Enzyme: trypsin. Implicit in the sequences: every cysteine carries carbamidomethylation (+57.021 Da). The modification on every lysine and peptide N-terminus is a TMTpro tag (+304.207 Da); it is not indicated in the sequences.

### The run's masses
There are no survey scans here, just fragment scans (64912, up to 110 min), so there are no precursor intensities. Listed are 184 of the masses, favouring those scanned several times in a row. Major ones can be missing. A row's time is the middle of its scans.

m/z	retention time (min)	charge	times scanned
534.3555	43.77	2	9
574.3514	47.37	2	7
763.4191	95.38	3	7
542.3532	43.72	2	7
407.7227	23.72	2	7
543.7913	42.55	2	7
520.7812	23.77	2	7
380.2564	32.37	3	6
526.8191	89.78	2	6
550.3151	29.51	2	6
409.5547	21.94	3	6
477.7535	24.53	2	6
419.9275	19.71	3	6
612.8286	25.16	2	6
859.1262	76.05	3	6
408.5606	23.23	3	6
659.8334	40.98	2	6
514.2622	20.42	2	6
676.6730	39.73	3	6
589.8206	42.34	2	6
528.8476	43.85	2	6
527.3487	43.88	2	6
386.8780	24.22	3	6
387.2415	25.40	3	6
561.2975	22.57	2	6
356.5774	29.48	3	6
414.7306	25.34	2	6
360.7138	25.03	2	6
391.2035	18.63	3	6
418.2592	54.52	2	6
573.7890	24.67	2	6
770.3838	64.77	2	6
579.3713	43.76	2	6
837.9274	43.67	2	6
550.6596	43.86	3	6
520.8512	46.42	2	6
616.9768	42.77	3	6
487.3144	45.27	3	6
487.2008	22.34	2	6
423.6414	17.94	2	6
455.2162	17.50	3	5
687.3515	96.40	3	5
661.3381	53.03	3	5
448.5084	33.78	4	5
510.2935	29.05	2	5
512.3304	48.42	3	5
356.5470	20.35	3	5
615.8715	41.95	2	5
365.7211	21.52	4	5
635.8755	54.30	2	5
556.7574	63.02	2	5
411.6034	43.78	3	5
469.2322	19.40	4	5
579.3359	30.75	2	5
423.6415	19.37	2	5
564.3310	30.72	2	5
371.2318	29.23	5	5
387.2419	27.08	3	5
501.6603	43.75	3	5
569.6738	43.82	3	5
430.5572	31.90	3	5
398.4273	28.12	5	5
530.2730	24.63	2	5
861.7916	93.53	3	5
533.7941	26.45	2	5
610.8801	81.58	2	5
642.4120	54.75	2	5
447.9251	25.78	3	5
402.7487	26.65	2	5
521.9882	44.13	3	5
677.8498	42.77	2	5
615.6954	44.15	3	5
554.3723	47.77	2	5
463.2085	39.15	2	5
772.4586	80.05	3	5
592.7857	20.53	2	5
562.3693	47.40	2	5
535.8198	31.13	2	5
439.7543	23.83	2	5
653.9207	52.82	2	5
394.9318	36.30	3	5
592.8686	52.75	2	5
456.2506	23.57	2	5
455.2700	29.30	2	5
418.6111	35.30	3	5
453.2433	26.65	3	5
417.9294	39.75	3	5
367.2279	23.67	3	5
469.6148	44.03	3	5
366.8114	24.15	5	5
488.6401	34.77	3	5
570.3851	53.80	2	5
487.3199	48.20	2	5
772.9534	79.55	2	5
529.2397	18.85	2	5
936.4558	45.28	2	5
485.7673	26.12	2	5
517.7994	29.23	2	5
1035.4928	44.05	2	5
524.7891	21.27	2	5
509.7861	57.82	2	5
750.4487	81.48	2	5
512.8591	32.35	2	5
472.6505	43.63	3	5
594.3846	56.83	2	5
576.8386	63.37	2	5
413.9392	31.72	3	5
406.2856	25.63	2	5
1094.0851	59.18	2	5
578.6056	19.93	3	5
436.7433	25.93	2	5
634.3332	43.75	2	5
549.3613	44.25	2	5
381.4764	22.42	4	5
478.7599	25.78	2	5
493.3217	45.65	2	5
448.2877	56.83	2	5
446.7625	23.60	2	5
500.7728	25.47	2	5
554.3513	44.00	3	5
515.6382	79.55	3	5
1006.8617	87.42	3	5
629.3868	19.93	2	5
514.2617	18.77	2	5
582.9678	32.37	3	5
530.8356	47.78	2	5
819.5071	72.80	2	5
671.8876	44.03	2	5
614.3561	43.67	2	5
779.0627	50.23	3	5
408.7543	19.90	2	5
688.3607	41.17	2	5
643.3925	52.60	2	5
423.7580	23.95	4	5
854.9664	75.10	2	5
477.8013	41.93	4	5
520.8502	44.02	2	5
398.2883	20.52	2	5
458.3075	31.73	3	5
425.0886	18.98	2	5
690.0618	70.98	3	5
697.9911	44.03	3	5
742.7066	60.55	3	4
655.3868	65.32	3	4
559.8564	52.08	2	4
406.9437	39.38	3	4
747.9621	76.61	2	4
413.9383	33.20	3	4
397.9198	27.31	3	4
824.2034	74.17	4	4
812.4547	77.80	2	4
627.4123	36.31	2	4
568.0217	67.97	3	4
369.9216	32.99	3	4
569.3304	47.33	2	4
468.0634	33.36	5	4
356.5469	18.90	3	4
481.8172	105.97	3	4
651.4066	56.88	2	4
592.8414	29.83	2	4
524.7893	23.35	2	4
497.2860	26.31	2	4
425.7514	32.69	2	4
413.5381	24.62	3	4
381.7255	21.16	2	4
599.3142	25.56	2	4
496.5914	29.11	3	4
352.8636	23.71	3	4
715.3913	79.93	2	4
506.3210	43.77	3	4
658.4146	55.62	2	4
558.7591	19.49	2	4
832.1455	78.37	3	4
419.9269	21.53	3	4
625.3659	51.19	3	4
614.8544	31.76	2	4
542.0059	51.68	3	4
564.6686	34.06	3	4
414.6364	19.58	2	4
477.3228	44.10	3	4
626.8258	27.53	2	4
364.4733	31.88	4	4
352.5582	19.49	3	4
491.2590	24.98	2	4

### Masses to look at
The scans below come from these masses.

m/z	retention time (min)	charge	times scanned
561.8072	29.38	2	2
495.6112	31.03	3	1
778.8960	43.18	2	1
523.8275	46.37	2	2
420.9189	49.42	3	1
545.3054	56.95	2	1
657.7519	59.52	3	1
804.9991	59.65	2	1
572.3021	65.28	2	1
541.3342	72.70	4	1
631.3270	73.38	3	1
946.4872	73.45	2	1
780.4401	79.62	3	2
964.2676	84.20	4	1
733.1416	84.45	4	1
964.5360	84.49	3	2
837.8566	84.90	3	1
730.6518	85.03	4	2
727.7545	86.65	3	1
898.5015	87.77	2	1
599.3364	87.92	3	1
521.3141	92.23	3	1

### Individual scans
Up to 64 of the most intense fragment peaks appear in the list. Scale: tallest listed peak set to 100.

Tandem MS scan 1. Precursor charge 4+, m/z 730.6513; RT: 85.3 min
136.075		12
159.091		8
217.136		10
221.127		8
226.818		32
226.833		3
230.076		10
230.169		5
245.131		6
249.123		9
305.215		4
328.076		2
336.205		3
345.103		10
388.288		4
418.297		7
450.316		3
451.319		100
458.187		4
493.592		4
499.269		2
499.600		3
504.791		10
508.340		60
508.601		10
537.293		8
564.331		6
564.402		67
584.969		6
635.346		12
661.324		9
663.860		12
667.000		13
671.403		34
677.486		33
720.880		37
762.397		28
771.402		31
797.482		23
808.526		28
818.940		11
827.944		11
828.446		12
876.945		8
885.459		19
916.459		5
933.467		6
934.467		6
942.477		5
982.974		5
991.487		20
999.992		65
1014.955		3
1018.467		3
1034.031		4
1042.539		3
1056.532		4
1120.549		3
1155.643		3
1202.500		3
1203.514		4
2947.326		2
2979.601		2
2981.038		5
Peaks accounted for:
- 451.319: y1
- 564.402: y2
- 677.486: y3
- 808.526: y4
- 418.297: b1
- 797.482: b4
- 504.791: b6^2+
- 1155.643: b7
- 635.346: b8^2+
- 663.860: b9^2+
- 720.880: b10^2+
- 771.402: b11^2+
- 827.944: b12^2+
- 885.459: b13^2+
- 942.477: b14^2+
- 999.992: b15^2+
- 1056.532: b16^2+
- 762.397: b11-H2O^2+
- 818.940: b12-H2O^2+
- 876.945: b13-NH3^2+
- 933.467: b14-H2O^2+
- 991.487: b15-NH3^2+
- 217.136: internal IM-CO
- 230.076: internal DN
- 245.131: internal IM
- 345.103: internal DND
- 458.187: internal LDND
- 305.215: intact tag
- 828.446: b12^2+ M+1
Best hit: IIT(fo)HPNFNGNTLDNDIMLIK
Confidence: very likely
Not ruled out: -

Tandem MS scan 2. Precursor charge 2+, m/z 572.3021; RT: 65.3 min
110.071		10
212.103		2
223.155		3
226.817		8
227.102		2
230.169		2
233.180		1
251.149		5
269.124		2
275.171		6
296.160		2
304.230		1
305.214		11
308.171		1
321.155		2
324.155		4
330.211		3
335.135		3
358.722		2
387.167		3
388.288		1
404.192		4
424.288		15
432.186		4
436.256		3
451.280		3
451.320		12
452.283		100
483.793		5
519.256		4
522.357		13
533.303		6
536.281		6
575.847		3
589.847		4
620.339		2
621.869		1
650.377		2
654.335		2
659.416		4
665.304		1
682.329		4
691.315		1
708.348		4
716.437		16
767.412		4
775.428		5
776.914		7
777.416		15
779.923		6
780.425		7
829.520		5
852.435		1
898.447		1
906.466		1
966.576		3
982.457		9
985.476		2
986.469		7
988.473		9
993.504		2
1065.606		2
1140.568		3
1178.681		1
Peaks accounted for:
- 708.348: y6
- 436.256: b1
- 533.303: b2
- 620.339: b3
- 767.412: b4
- 898.447: b5
- 691.315: y6-NH3
- 305.214: intact tag
Best hit: MPSFMAR
Confidence: very likely
Not ruled out: -
Further peaks fit a co-eluting peptide: FPPEPNGYLHLGHAK/4 at m/z 572.07, with y1 451.320, y2 522.357, y3 659.416, y4 716.437, b4 775.428, y5 829.520, y6 966.576

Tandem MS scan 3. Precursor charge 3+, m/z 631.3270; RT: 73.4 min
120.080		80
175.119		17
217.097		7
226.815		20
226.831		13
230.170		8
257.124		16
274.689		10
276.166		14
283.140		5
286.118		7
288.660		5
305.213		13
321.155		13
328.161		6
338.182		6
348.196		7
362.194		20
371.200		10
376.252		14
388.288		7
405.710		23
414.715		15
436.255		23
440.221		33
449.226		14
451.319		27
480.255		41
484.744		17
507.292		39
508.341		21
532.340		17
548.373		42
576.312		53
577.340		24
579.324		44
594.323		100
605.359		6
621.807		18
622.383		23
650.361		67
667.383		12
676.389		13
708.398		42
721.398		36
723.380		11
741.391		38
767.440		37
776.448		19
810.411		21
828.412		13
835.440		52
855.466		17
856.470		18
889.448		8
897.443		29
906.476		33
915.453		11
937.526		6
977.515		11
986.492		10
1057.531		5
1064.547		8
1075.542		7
Peaks accounted for:
- 175.119: y1
- 338.182: y2
- 480.255: y4
- 579.324: y5
- 650.361: y6
- 721.398: y7
- 835.440: y8
- 906.476: y9
- 977.515: y10
- 1064.547: y11
- 436.255: b1
- 507.292: b2
- 594.323: b3
- 741.391: b4
- 915.453: b6
- 986.492: b7
- 1057.531: b8
- 321.155: y2-NH3
- 889.448: y9-NH3
- 576.312: b3-H2O
- 723.380: b4-H2O
- 810.411: b5-H2O
- 897.443: b6-H2O
- 257.124: internal AAN
- 328.161: internal AANA
- 120.080: imm(F)
- 305.213: intact tag
Best hit: MASFSSAANAAVAAYR
Confidence: near certain
Not ruled out: -

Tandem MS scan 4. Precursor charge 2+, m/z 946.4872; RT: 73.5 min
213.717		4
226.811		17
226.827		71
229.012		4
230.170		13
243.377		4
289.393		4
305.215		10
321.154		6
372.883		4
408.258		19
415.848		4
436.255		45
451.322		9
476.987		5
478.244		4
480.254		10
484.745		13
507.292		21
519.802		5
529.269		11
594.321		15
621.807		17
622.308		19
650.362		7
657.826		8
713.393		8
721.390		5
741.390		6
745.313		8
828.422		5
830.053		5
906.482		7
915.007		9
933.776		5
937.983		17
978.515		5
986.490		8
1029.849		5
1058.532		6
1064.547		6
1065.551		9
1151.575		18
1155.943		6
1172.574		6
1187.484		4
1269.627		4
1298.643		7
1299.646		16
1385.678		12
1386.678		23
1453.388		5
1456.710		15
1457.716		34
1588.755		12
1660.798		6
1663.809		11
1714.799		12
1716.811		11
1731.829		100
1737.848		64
Same neutral mass as scan 3, at another charge and at about the same time. The peaks in common include scan 3's b3, b4, b7, y4, y6, y7, y9 and y11.
Peaks accounted for:
- 480.254: y4
- 650.362: y6
- 721.390: y7
- 906.482: y9
- 1064.547: y11
- 1151.575: y12
- 1298.643: y13
- 1385.678: y14
- 1456.710: y15
- 436.255: b1
- 507.292: b2
- 594.321: b3
- 741.390: b4
- 828.422: b5
- 986.490: b7
- 321.154: y2-NH3
- 408.258: a1
- 713.393: a4
- 305.215: intact tag
Best hit: MASFSSAANAAVAAYR
Confidence: near certain
Not ruled out: -

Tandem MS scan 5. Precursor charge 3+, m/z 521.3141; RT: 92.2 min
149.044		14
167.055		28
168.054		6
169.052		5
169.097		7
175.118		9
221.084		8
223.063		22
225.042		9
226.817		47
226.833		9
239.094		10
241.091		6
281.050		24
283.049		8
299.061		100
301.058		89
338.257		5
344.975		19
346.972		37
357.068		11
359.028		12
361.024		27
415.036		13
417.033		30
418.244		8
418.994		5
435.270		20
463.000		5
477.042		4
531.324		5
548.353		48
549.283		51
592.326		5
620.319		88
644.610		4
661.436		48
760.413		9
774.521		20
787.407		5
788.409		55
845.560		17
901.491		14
Peaks accounted for:
- 175.118: y1
- 435.270: y3
- 548.353: y4
- 661.436: y5
- 774.521: y6
- 845.560: y7
- 549.283: b2
- 620.319: b3
- 788.409: b5
- 901.491: b6
- 418.244: y3-NH3
- 531.324: y4-NH3
- 592.326: a3
- 760.413: a5
- 169.097: internal AP
Best hit: EDAPALLLFLR
Confidence: near certain
Not ruled out: -

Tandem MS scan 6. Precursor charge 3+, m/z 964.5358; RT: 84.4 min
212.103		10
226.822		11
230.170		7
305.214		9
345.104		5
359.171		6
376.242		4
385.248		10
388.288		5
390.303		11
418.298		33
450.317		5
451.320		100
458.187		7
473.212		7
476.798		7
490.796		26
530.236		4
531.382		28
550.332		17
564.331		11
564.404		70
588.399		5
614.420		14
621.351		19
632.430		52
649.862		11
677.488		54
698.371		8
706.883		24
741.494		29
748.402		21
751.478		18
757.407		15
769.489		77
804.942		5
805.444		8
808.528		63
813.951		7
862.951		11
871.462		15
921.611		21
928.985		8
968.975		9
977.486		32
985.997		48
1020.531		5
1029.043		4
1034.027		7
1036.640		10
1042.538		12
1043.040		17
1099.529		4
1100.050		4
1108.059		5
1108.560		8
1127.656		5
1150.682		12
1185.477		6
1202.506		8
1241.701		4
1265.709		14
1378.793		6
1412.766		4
Against scan 1, the neutral mass is about 27.99 Da lighter. Recurring here: scan 1's b1, y1, y2, y3 and y4. Shifted by that mass, divided by the ion's charge: scan 1's b4 to 769.489, b6^2+ to 490.796, b7 to 1127.656, b8^2+ to 621.351, b9^2+ to 649.862.
Peaks accounted for:
- 451.320: y1
- 564.404: y2
- 677.488: y3
- 808.528: y4
- 921.611: y5
- 1036.640: y6
- 1150.682: y7
- 1265.709: y8
- 1378.793: y9
- 418.298: b1
- 531.382: b2
- 632.430: b3
- 769.489: b4
- 385.248: b4^2+
- 490.796: b6^2+
- 1127.656: b7
- 564.331: b7^2+
- 1241.701: b8
- 621.351: b8^2+
- 649.862: b9^2+
- 1412.766: b10
- 706.883: b10^2+
- 757.407: b11^2+
- 813.951: b12^2+
- 871.462: b13^2+
- 985.997: b15^2+
- 1042.538: b16^2+
- 1108.059: b17^2+
- 614.420: b3-H2O
- 751.478: b4-H2O
- 376.242: b4-H2O^2+
- 698.371: b10-NH3^2+
- 748.402: b11-H2O^2+
- 804.942: b12-H2O^2+
- 862.951: b13-NH3^2+
- 977.486: b15-NH3^2+
- 1034.027: b16-NH3^2+
- 390.303: a1
- 741.494: a4
- 212.103: internal PN
- 345.104: internal DND
- 359.171: internal PNF
- 458.187: internal LDND
- 473.212: internal PNFN
- 530.236: internal PNFNG
- 305.214: intact tag
- 805.444: b12-H2O^2+ M+1
- 1043.040: b16^2+ M+1
- 1108.560: b17^2+ M+1
Best hit: IITHPNFNGNTLDNDIMLIK
Confidence: near certain
Not ruled out: -

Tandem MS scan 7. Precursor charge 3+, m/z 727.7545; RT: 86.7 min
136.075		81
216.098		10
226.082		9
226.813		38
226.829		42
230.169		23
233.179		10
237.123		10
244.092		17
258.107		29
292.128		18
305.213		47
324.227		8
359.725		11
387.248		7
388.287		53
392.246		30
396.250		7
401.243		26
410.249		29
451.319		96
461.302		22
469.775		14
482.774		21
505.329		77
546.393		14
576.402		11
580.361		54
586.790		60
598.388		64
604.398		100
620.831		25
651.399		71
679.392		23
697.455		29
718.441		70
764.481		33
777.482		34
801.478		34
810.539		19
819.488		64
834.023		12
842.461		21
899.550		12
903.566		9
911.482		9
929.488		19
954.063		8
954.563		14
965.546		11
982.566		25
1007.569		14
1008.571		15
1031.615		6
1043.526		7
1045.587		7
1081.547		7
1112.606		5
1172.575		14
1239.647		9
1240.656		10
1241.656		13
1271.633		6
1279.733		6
Peaks accounted for:
- 451.319: y1
- 598.388: y2
- 697.455: y3
- 810.539: y4
- 392.246: b1
- 505.329: b2
- 679.392: b4
- 842.461: b5
- 929.488: b6
- 1043.526: b7
- 1172.575: b8
- 1271.633: b9
- 911.482: b6-H2O
- 651.399: a4
- 136.075: imm(Y)
- 305.213: intact tag
Best hit: SLSSYSNEVVLVFK picked at isotope +1
Confidence: near certain
Not ruled out: -

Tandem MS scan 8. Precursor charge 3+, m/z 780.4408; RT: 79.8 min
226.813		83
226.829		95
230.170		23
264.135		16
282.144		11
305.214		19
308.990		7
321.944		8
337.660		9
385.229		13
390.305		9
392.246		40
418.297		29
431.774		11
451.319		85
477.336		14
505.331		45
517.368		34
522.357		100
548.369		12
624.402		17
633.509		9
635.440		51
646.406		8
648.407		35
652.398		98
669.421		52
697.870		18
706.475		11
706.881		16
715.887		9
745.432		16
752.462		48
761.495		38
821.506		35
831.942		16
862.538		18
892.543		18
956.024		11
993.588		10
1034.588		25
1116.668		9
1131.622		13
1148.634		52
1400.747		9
Peaks accounted for:
- 451.319: y1
- 522.357: y2
- 635.440: y3
- 706.475: y4
- 821.506: y5
- 892.543: y6
- 993.588: y7
- 418.297: b1
- 517.368: b2
- 648.407: b3
- 761.495: b4
- 862.538: b5
- 1034.588: b7
- 1148.634: b8
- 505.331: y2-NH3
- 390.305: a1
- 305.214: intact tag
Best hit: LVMLTGDNPTTAN(deam)AIAK
Confidence: near certain
Not ruled out: -

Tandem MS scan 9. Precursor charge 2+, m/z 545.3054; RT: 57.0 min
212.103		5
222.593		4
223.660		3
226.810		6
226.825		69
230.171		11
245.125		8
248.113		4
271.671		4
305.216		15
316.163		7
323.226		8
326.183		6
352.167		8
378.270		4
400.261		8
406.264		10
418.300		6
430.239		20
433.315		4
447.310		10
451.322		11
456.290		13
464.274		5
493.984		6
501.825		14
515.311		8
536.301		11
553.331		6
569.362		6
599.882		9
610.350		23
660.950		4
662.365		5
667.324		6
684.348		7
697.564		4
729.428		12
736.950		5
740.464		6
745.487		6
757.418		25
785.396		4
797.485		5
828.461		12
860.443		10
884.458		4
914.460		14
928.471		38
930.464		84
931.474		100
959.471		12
Peaks accounted for:
- 684.348: y6
- 406.264: b1
- 553.331: b2
- 610.350: b3
- 757.418: b4
- 828.461: b5
- 245.125: y2-NH3
- 316.163: y3-NH3
- 667.324: y6-NH3
- 378.270: a1
- 729.428: a4
- 536.301: parent-H2O^2+
- 305.216: intact tag
Best hit: TFGFASR
Confidence: likely
Not ruled out: -

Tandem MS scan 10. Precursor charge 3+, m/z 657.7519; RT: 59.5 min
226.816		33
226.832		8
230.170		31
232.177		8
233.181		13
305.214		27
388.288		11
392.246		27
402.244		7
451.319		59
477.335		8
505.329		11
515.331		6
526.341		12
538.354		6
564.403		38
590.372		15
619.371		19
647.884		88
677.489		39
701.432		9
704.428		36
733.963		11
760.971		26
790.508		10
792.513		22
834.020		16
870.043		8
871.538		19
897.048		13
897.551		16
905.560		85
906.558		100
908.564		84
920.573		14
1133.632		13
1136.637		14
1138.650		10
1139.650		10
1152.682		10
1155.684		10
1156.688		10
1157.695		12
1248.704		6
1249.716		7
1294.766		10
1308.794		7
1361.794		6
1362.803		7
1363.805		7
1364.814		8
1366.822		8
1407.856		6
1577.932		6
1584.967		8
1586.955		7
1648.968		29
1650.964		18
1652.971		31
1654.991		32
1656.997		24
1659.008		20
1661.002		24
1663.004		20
Peaks accounted for:
- 451.319: y1
- 564.403: y2
- 677.489: y3
- 792.513: y4
- 920.573: y5
- 733.963: y7^2+
- 790.508: y8^2+
- 392.246: b1
- 505.329: b2
- 619.371: b3
- 526.341: b4^2+
- 590.372: b5^2+
- 1294.766: b6
- 647.884: b6^2+
- 1407.856: b7
- 704.428: b7^2+
- 760.971: b8^2+
- 477.335: a2
- 305.214: intact tag
Best hit: SINKQDIIK
Confidence: near certain
Not ruled out: -

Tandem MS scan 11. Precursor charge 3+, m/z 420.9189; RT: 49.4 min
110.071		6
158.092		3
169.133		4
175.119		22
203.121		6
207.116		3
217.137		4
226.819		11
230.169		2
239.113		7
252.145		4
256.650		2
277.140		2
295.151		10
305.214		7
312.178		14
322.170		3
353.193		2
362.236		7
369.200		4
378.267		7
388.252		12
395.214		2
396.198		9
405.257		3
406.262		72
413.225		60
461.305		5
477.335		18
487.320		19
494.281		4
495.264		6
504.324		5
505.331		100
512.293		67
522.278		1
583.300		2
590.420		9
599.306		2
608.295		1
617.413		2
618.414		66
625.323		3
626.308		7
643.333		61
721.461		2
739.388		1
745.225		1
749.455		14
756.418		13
Peaks accounted for:
- 175.119: y1
- 312.178: y2
- 413.225: y3
- 207.116: y3^2+
- 512.293: y4
- 256.650: y4^2+
- 643.333: y5
- 322.170: y5^2+
- 756.418: y6
- 406.262: b1
- 505.331: b2
- 618.414: b3
- 749.455: b4
- 158.092: y1-NH3
- 295.151: y2-NH3
- 395.214: y3-H2O
- 396.198: y3-NH3
- 494.281: y4-H2O
- 495.264: y4-NH3
- 625.323: y5-H2O
- 626.308: y5-NH3
- 739.388: y6-NH3
- 487.320: b2-H2O
- 378.267: a1
- 477.335: a2
- 590.420: a3
- 721.461: a4
- 239.113: internal TH
- 110.071: imm(H)
- 305.214: intact tag
Best hit: TVLMVTHR
Confidence: near certain
Not ruled out: -

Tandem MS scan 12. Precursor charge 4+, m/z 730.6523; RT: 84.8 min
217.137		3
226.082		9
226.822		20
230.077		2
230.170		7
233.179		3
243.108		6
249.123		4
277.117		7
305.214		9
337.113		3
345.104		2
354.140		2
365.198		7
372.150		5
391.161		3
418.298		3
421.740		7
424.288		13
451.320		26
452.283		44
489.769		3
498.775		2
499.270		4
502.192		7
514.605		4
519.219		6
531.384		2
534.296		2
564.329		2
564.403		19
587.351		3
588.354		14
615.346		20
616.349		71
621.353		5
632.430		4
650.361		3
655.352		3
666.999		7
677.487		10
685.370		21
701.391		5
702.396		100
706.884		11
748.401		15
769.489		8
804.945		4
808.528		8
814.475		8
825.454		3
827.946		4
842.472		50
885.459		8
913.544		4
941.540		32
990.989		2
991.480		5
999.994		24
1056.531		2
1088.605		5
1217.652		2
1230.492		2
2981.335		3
Same precursor as scan 1. A modification may sit on another residue here, which would move the fragments between the two sites. Recurring here: that scan's b12^2+, b13^2+, b15^2+, b16^2+, y1, y2, y3 and y4.
Peaks accounted for:
- 451.320: y1
- 564.403: y2
- 677.487: y3
- 808.528: y4
- 418.298: b1
- 531.384: b2
- 632.430: b3
- 769.489: b4
- 564.329: b7^2+
- 621.353: b8^2+
- 706.884: b10^2+
- 827.946: b12^2+
- 885.459: b13^2+
- 999.994: b15^2+
- 1056.531: b16^2+
- 990.989: b15-H2O^2+
- 991.480: b15-NH3^2+
- 345.104: internal DND
- 305.214: intact tag
Best hit: IITHPNFNGNT(fo)LDNDIMLIK
Confidence: very likely
Not ruled out: -

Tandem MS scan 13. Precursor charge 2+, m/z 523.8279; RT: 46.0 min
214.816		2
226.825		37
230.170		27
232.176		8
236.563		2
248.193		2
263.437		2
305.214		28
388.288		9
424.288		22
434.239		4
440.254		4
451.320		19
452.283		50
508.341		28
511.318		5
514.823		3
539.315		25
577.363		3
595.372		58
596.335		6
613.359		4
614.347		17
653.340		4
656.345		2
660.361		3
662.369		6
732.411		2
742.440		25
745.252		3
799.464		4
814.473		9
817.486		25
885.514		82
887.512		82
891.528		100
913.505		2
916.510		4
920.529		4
Peaks accounted for: no ion series assigned
Best hit: unidentified

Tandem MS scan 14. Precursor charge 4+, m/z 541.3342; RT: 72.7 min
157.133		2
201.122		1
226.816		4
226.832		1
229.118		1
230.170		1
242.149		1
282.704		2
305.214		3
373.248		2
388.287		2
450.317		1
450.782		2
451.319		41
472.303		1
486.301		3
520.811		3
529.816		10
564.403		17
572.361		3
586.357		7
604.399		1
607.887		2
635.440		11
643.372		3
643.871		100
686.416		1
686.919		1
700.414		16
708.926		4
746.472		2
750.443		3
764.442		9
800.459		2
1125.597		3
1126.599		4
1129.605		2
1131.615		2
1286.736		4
Peaks accounted for:
- 451.319: y1
- 564.403: y2
- 282.704: y2^2+
- 635.440: y3
- 450.782: b5^2+
- 486.301: b6^2+
- 529.816: b7^2+
- 586.357: b8^2+
- 1286.736: b9
- 643.871: b9^2+
- 700.414: b10^2+
- 764.442: b11^2+
- 746.472: y4-NH3
- 520.811: b7-H2O^2+
- 201.122: internal SL
- 229.118: internal LD
- 242.149: internal IQ
- 305.214: intact tag
Best hit: TRPIQASLDLQALK
Confidence: near certain
Not ruled out: -

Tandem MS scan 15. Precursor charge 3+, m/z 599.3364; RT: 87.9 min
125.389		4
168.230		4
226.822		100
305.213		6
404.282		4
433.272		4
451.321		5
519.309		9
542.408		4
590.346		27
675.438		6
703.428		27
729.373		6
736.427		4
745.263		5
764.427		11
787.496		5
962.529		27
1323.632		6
Peaks accounted for:
- 764.427: y6
- 962.529: y8
- 404.282: b1
- 519.309: b2
- 590.346: b3
- 703.428: b4
- 675.438: a4
- 305.213: intact tag
Best hit: VDAIMPTFIETVR
Confidence: near certain
Not ruled out: -

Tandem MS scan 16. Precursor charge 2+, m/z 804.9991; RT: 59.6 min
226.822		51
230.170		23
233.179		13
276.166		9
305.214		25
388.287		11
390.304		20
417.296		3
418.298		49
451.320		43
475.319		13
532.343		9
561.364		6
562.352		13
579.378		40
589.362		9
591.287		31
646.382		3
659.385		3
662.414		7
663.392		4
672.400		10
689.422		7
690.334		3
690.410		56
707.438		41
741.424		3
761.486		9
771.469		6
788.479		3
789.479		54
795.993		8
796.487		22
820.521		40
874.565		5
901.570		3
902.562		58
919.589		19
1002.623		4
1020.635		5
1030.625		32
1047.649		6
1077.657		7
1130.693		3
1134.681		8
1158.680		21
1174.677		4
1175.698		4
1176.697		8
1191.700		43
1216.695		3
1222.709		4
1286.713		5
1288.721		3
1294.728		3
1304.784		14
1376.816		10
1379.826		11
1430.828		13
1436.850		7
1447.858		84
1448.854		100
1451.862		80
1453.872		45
Peaks accounted for:
- 451.320: y1
- 579.378: y2
- 707.438: y3
- 820.521: y4
- 919.589: y5
- 1020.635: y6
- 1077.657: y7
- 1134.681: y8
- 1191.700: y9
- 418.298: b1
- 475.319: b2
- 532.343: b3
- 589.362: b4
- 690.410: b5
- 789.479: b6
- 902.562: b7
- 1030.625: b8
- 1158.680: b9
- 561.364: y2-H2O
- 562.352: y2-NH3
- 689.422: y3-H2O
- 1002.623: y6-H2O
- 1174.677: y9-NH3
- 672.400: b5-H2O
- 771.469: b6-H2O
- 390.304: a1
- 662.414: a5
- 761.486: a6
- 874.565: a7
- 795.993: parent-H2O^2+
- 796.487: parent-NH3^2+
- 305.214: intact tag
Best hit: LGGGTVLQQK
Confidence: near certain
Not ruled out: -

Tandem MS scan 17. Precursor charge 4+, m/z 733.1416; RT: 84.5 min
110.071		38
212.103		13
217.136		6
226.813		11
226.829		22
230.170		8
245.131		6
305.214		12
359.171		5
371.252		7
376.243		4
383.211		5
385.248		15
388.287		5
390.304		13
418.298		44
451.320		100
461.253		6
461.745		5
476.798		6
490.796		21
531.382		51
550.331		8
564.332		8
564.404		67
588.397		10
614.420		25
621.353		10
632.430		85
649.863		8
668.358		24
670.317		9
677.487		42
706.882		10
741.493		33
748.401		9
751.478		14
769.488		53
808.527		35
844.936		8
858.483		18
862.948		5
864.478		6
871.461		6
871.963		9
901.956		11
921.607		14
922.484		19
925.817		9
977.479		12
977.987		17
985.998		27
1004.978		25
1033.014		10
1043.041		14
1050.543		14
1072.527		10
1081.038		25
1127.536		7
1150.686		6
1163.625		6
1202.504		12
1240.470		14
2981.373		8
Against scan 6, the neutral mass is about 37.95 Da heavier. Shared peaks include scan 6's b9^2+, b10^2+, b13^2+, y1, y2, y3, y4 and y5. Moved by the same mass, divided by the ion's charge: that scan's b15^2+ to 1004.978.
Peaks accounted for:
- 451.320: y1
- 564.404: y2
- 677.487: y3
- 808.527: y4
- 921.607: y5
- 844.936: y12^2+
- 901.956: y13^2+
- 1081.038: y16^2+
- 418.298: b1
- 531.382: b2
- 632.430: b3
- 769.488: b4
- 385.248: b4^2+
- 490.796: b6^2+
- 564.332: b7^2+
- 621.353: b8^2+
- 649.863: b9^2+
- 706.882: b10^2+
- 871.461: b13^2+
- 1004.978: b15^2+
- 1072.527: y16-NH3^2+
- 614.420: b3-H2O
- 751.478: b4-H2O
- 376.243: b4-H2O^2+
- 748.401: b11-H2O^2+
- 862.948: b13-NH3^2+
- 390.304: a1
- 741.493: a4
- 212.103: internal PN
- 217.136: internal IM-CO
- 245.131: internal IM
- 359.171: internal PNF
- 110.071: imm(H)
- 305.214: intact tag
- 871.963: b13^2+ M+1
Best hit: IITHPNFNGNTLDNDIMLIK + a calcium ion in place of two protons (+37.947 Da) (site open)
Confidence: very likely
Not ruled out: -

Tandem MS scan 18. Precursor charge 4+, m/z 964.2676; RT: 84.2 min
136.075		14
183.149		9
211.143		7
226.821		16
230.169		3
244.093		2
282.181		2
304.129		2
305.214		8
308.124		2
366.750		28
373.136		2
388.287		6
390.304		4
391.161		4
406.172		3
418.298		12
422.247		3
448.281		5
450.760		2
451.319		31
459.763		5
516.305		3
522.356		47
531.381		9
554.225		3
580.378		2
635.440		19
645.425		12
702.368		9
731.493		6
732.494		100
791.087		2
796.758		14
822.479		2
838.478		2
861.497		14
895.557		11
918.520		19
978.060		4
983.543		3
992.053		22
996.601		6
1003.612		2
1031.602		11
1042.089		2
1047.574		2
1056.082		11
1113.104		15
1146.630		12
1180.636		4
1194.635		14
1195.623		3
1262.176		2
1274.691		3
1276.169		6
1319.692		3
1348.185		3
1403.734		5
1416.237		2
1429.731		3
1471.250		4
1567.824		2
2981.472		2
Peaks accounted for:
- 451.319: y1
- 522.356: y2
- 635.440: y3
- 732.494: y4
- 366.750: y4^2+
- 895.557: y5
- 448.281: y5^2+
- 996.601: y6
- 418.298: b1
- 531.381: b2
- 645.425: b3
- 861.497: b5
- 918.520: b6
- 1031.602: b7
- 1146.630: b8
- 1274.691: b9
- 1403.734: b10
- 992.053: b12^2+
- 1056.082: b13^2+
- 1113.104: b14^2+
- 1194.635: b15^2+
- 1276.169: b16^2+
- 1319.692: b17^2+
- 1348.185: b18^2+
- 1429.731: b19^2+
- 983.543: b12-NH3^2+
- 1047.574: b13-NH3^2+
- 1471.250: b20-H2O^2+
- 390.304: a1
- 1003.612: a7
- 183.149: internal PL-CO
- 211.143: internal PL
- 244.093: internal DQ
- 282.181: internal PLA
- 308.124: internal YSG
- 373.136: internal DQE
- 406.172: internal QNY
- 580.378: internal FK
- 822.479: internal FKQN
- 838.478: internal KQNY
- 136.075: imm(Y)
- 305.214: intact tag
Best hit: ILNSEGLDQEFKQNYYSGYTYPLAK
Confidence: near certain
Not ruled out: -

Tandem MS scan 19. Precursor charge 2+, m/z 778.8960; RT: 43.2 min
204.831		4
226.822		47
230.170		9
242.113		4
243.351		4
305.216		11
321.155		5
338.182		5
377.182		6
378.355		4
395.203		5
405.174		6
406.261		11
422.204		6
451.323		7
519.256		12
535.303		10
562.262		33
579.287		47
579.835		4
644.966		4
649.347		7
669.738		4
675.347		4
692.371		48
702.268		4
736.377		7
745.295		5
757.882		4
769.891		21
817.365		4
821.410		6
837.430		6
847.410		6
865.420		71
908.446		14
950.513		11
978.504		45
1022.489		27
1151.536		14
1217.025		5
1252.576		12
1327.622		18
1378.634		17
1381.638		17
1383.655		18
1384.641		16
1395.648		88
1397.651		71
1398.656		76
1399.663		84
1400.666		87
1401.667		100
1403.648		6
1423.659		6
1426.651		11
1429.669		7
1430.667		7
Peaks accounted for:
- 338.182: y2
- 395.203: y3
- 579.287: y5
- 692.371: y6
- 821.410: y7
- 908.446: y8
- 1022.489: y9
- 1151.536: y10
- 406.261: b1
- 535.303: b2
- 649.347: b3
- 736.377: b4
- 865.420: b5
- 978.504: b6
- 321.155: y2-NH3
- 562.262: y5-NH3
- 675.347: y6-NH3
- 847.410: b5-H2O
- 837.430: a5
- 950.513: a6
- 769.891: parent-H2O^2+
- 242.113: internal PSG
- 405.174: internal PSGY
- 305.216: intact tag
Best hit: TENSEIPSGYR
Confidence: near certain
Not ruled out: -

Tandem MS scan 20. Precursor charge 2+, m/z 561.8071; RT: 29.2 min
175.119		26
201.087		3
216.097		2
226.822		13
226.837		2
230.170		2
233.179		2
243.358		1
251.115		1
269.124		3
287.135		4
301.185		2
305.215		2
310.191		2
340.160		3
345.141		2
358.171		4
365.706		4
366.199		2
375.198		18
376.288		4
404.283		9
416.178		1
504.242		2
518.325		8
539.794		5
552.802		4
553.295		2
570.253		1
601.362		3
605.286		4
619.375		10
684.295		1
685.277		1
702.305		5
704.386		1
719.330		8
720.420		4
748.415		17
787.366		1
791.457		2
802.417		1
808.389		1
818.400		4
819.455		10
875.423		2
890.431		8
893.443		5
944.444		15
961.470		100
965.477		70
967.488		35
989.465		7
Peaks accounted for:
- 175.119: y1
- 375.198: y3
- 504.242: y4
- 605.286: y5
- 719.330: y6
- 404.283: b1
- 518.325: b2
- 619.375: b3
- 748.415: b4
- 819.455: b5
- 287.135: y2-NH3
- 358.171: y3-NH3
- 702.305: y6-NH3
- 601.362: b3-H2O
- 376.288: a1
- 720.420: a4
- 791.457: a5
- 552.802: parent-H2O^2+
- 553.295: parent-NH3^2+
- 345.141: internal NTE
- 416.178: internal NTEA
- 305.215: intact tag
Best hit: VNTEAER
Confidence: near certain
Not ruled out: -

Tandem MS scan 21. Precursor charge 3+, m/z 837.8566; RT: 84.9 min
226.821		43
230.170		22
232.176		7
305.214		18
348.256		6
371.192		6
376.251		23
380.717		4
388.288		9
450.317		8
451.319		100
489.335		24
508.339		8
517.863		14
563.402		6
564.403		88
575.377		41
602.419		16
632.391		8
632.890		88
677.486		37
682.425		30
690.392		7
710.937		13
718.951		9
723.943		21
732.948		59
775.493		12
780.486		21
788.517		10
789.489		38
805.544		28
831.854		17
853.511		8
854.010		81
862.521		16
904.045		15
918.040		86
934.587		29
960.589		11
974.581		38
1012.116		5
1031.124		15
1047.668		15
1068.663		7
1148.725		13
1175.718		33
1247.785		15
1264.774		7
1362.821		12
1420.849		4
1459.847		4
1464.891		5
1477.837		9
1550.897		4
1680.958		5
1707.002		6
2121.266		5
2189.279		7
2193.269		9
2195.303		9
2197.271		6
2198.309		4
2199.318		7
Peaks accounted for:
- 451.319: y1
- 564.403: y2
- 677.486: y3
- 805.544: y4
- 934.587: y5
- 1047.668: y6
- 1148.725: y7
- 1247.785: y8
- 1362.821: y9
- 1477.837: y10
- 1012.116: y12^2+
- 1068.663: y13^2+
- 376.251: b1
- 489.335: b2
- 602.419: b3
- 517.863: b4^2+
- 575.377: b5^2+
- 1264.774: b6
- 632.890: b6^2+
- 682.425: b7^2+
- 1464.891: b8
- 732.948: b8^2+
- 789.489: b9^2+
- 1707.002: b10
- 854.010: b10^2+
- 918.040: b11^2+
- 974.581: b12^2+
- 1031.124: b13^2+
- 788.517: y4-NH3
- 723.943: b8-H2O^2+
- 780.486: b9-H2O^2+
- 348.256: a1
- 831.854: parent-H2O^3+
- 371.192: internal LEQ
- 305.214: intact tag
Best hit: ALLKDDVTLEQIIK
Confidence: near certain
Not ruled out: -

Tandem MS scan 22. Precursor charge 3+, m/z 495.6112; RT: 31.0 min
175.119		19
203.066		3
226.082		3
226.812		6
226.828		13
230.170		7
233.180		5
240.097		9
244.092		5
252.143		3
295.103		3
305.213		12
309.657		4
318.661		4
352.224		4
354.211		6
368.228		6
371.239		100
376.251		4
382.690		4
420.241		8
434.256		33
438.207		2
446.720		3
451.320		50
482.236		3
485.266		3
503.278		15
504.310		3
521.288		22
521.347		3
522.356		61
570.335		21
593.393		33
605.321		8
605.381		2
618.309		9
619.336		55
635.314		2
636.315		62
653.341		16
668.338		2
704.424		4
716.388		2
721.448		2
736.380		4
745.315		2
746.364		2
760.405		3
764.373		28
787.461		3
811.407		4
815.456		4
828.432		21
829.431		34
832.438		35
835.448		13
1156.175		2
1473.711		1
Peaks accounted for:
- 451.320: y1
- 522.356: y2
- 593.393: y3
- 721.448: y4
- 434.256: b1
- 521.288: b2
- 636.315: b3
- 764.373: b4
- 704.424: y4-NH3
- 503.278: b2-H2O
- 618.309: b3-H2O
- 746.364: b4-H2O
- 736.380: a4
- 203.066: internal SD
- 244.092: internal DQ
- 305.213: intact tag
Best hit: ESDQQAAK
Confidence: near certain
Not ruled out: -

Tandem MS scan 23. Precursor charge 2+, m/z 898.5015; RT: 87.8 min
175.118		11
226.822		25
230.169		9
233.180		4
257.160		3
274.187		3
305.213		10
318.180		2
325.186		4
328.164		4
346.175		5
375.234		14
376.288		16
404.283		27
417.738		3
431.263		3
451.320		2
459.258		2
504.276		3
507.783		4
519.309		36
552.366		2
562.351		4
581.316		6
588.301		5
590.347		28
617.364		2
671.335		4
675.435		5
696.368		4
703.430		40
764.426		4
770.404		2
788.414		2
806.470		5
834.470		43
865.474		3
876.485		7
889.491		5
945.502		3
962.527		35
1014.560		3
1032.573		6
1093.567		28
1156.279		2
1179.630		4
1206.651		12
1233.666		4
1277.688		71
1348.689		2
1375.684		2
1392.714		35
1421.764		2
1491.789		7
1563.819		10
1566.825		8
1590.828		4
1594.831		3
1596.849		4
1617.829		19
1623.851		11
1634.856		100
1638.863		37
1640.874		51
Same neutral mass as scan 15, at another charge and at about the same time. Shared peaks include that scan's b1, b2, b3, b4, y6 and y8.
Peaks accounted for:
- 175.118: y1
- 274.187: y2
- 375.234: y3
- 504.276: y4
- 617.364: y5
- 764.426: y6
- 865.474: y7
- 962.527: y8
- 1093.567: y9
- 1206.651: y10
- 1277.688: y11
- 1392.714: y12
- 404.283: b1
- 519.309: b2
- 590.347: b3
- 703.430: b4
- 834.470: b5
- 1032.573: b7
- 1179.630: b8
- 1421.764: b10
- 257.160: y2-NH3
- 945.502: y8-NH3
- 1375.684: y12-NH3
- 1014.560: b7-H2O
- 376.288: a1
- 562.351: a3
- 675.435: a4
- 806.470: a5
- 889.491: parent-H2O^2+
- 328.164: internal PTF-H2O
- 346.175: internal PTF
- 459.258: internal PTFI
- 588.301: internal PTFIE
- 305.213: intact tag
Best hit: VDAIMPTFIETVR
Confidence: near certain
Not ruled out: -

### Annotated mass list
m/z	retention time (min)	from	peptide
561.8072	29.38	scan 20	VNTEAER
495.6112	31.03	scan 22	ESDQQAAK
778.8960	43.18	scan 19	TENSEIPSGYR
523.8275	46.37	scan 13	no label
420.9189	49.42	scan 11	TVLMVTHR
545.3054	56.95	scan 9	TFGFASR (uncertain)
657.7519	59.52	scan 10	SINKQDIIK
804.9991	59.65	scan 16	LGGGTVLQQK
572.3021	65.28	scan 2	MPSFMAR
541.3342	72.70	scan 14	TRPIQASLDLQALK
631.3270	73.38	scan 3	MASFSSAANAAVAAYR
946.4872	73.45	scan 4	MASFSSAANAAVAAYR
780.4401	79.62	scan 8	LVMLTGDNPTTAN(deam)AIAK
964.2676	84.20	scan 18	ILNSEGLDQEFKQNYYSGYTYPLAK
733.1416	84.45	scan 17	IITHPNFNGNTLDNDIMLIK and a calcium ion in place of two protons (+37.947 Da), position not fixed by the fragments
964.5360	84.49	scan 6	IITHPNFNGNTLDNDIMLIK
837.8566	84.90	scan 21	ALLKDDVTLEQIIK
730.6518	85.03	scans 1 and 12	IITHPNFNGNT(fo)LDNDIMLIK
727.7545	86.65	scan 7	SLSSYSNEVVLVFK picked at isotope +1
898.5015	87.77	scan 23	VDAIMPTFIETVR
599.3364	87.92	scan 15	VDAIMPTFIETVR
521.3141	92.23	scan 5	EDAPALLLFLR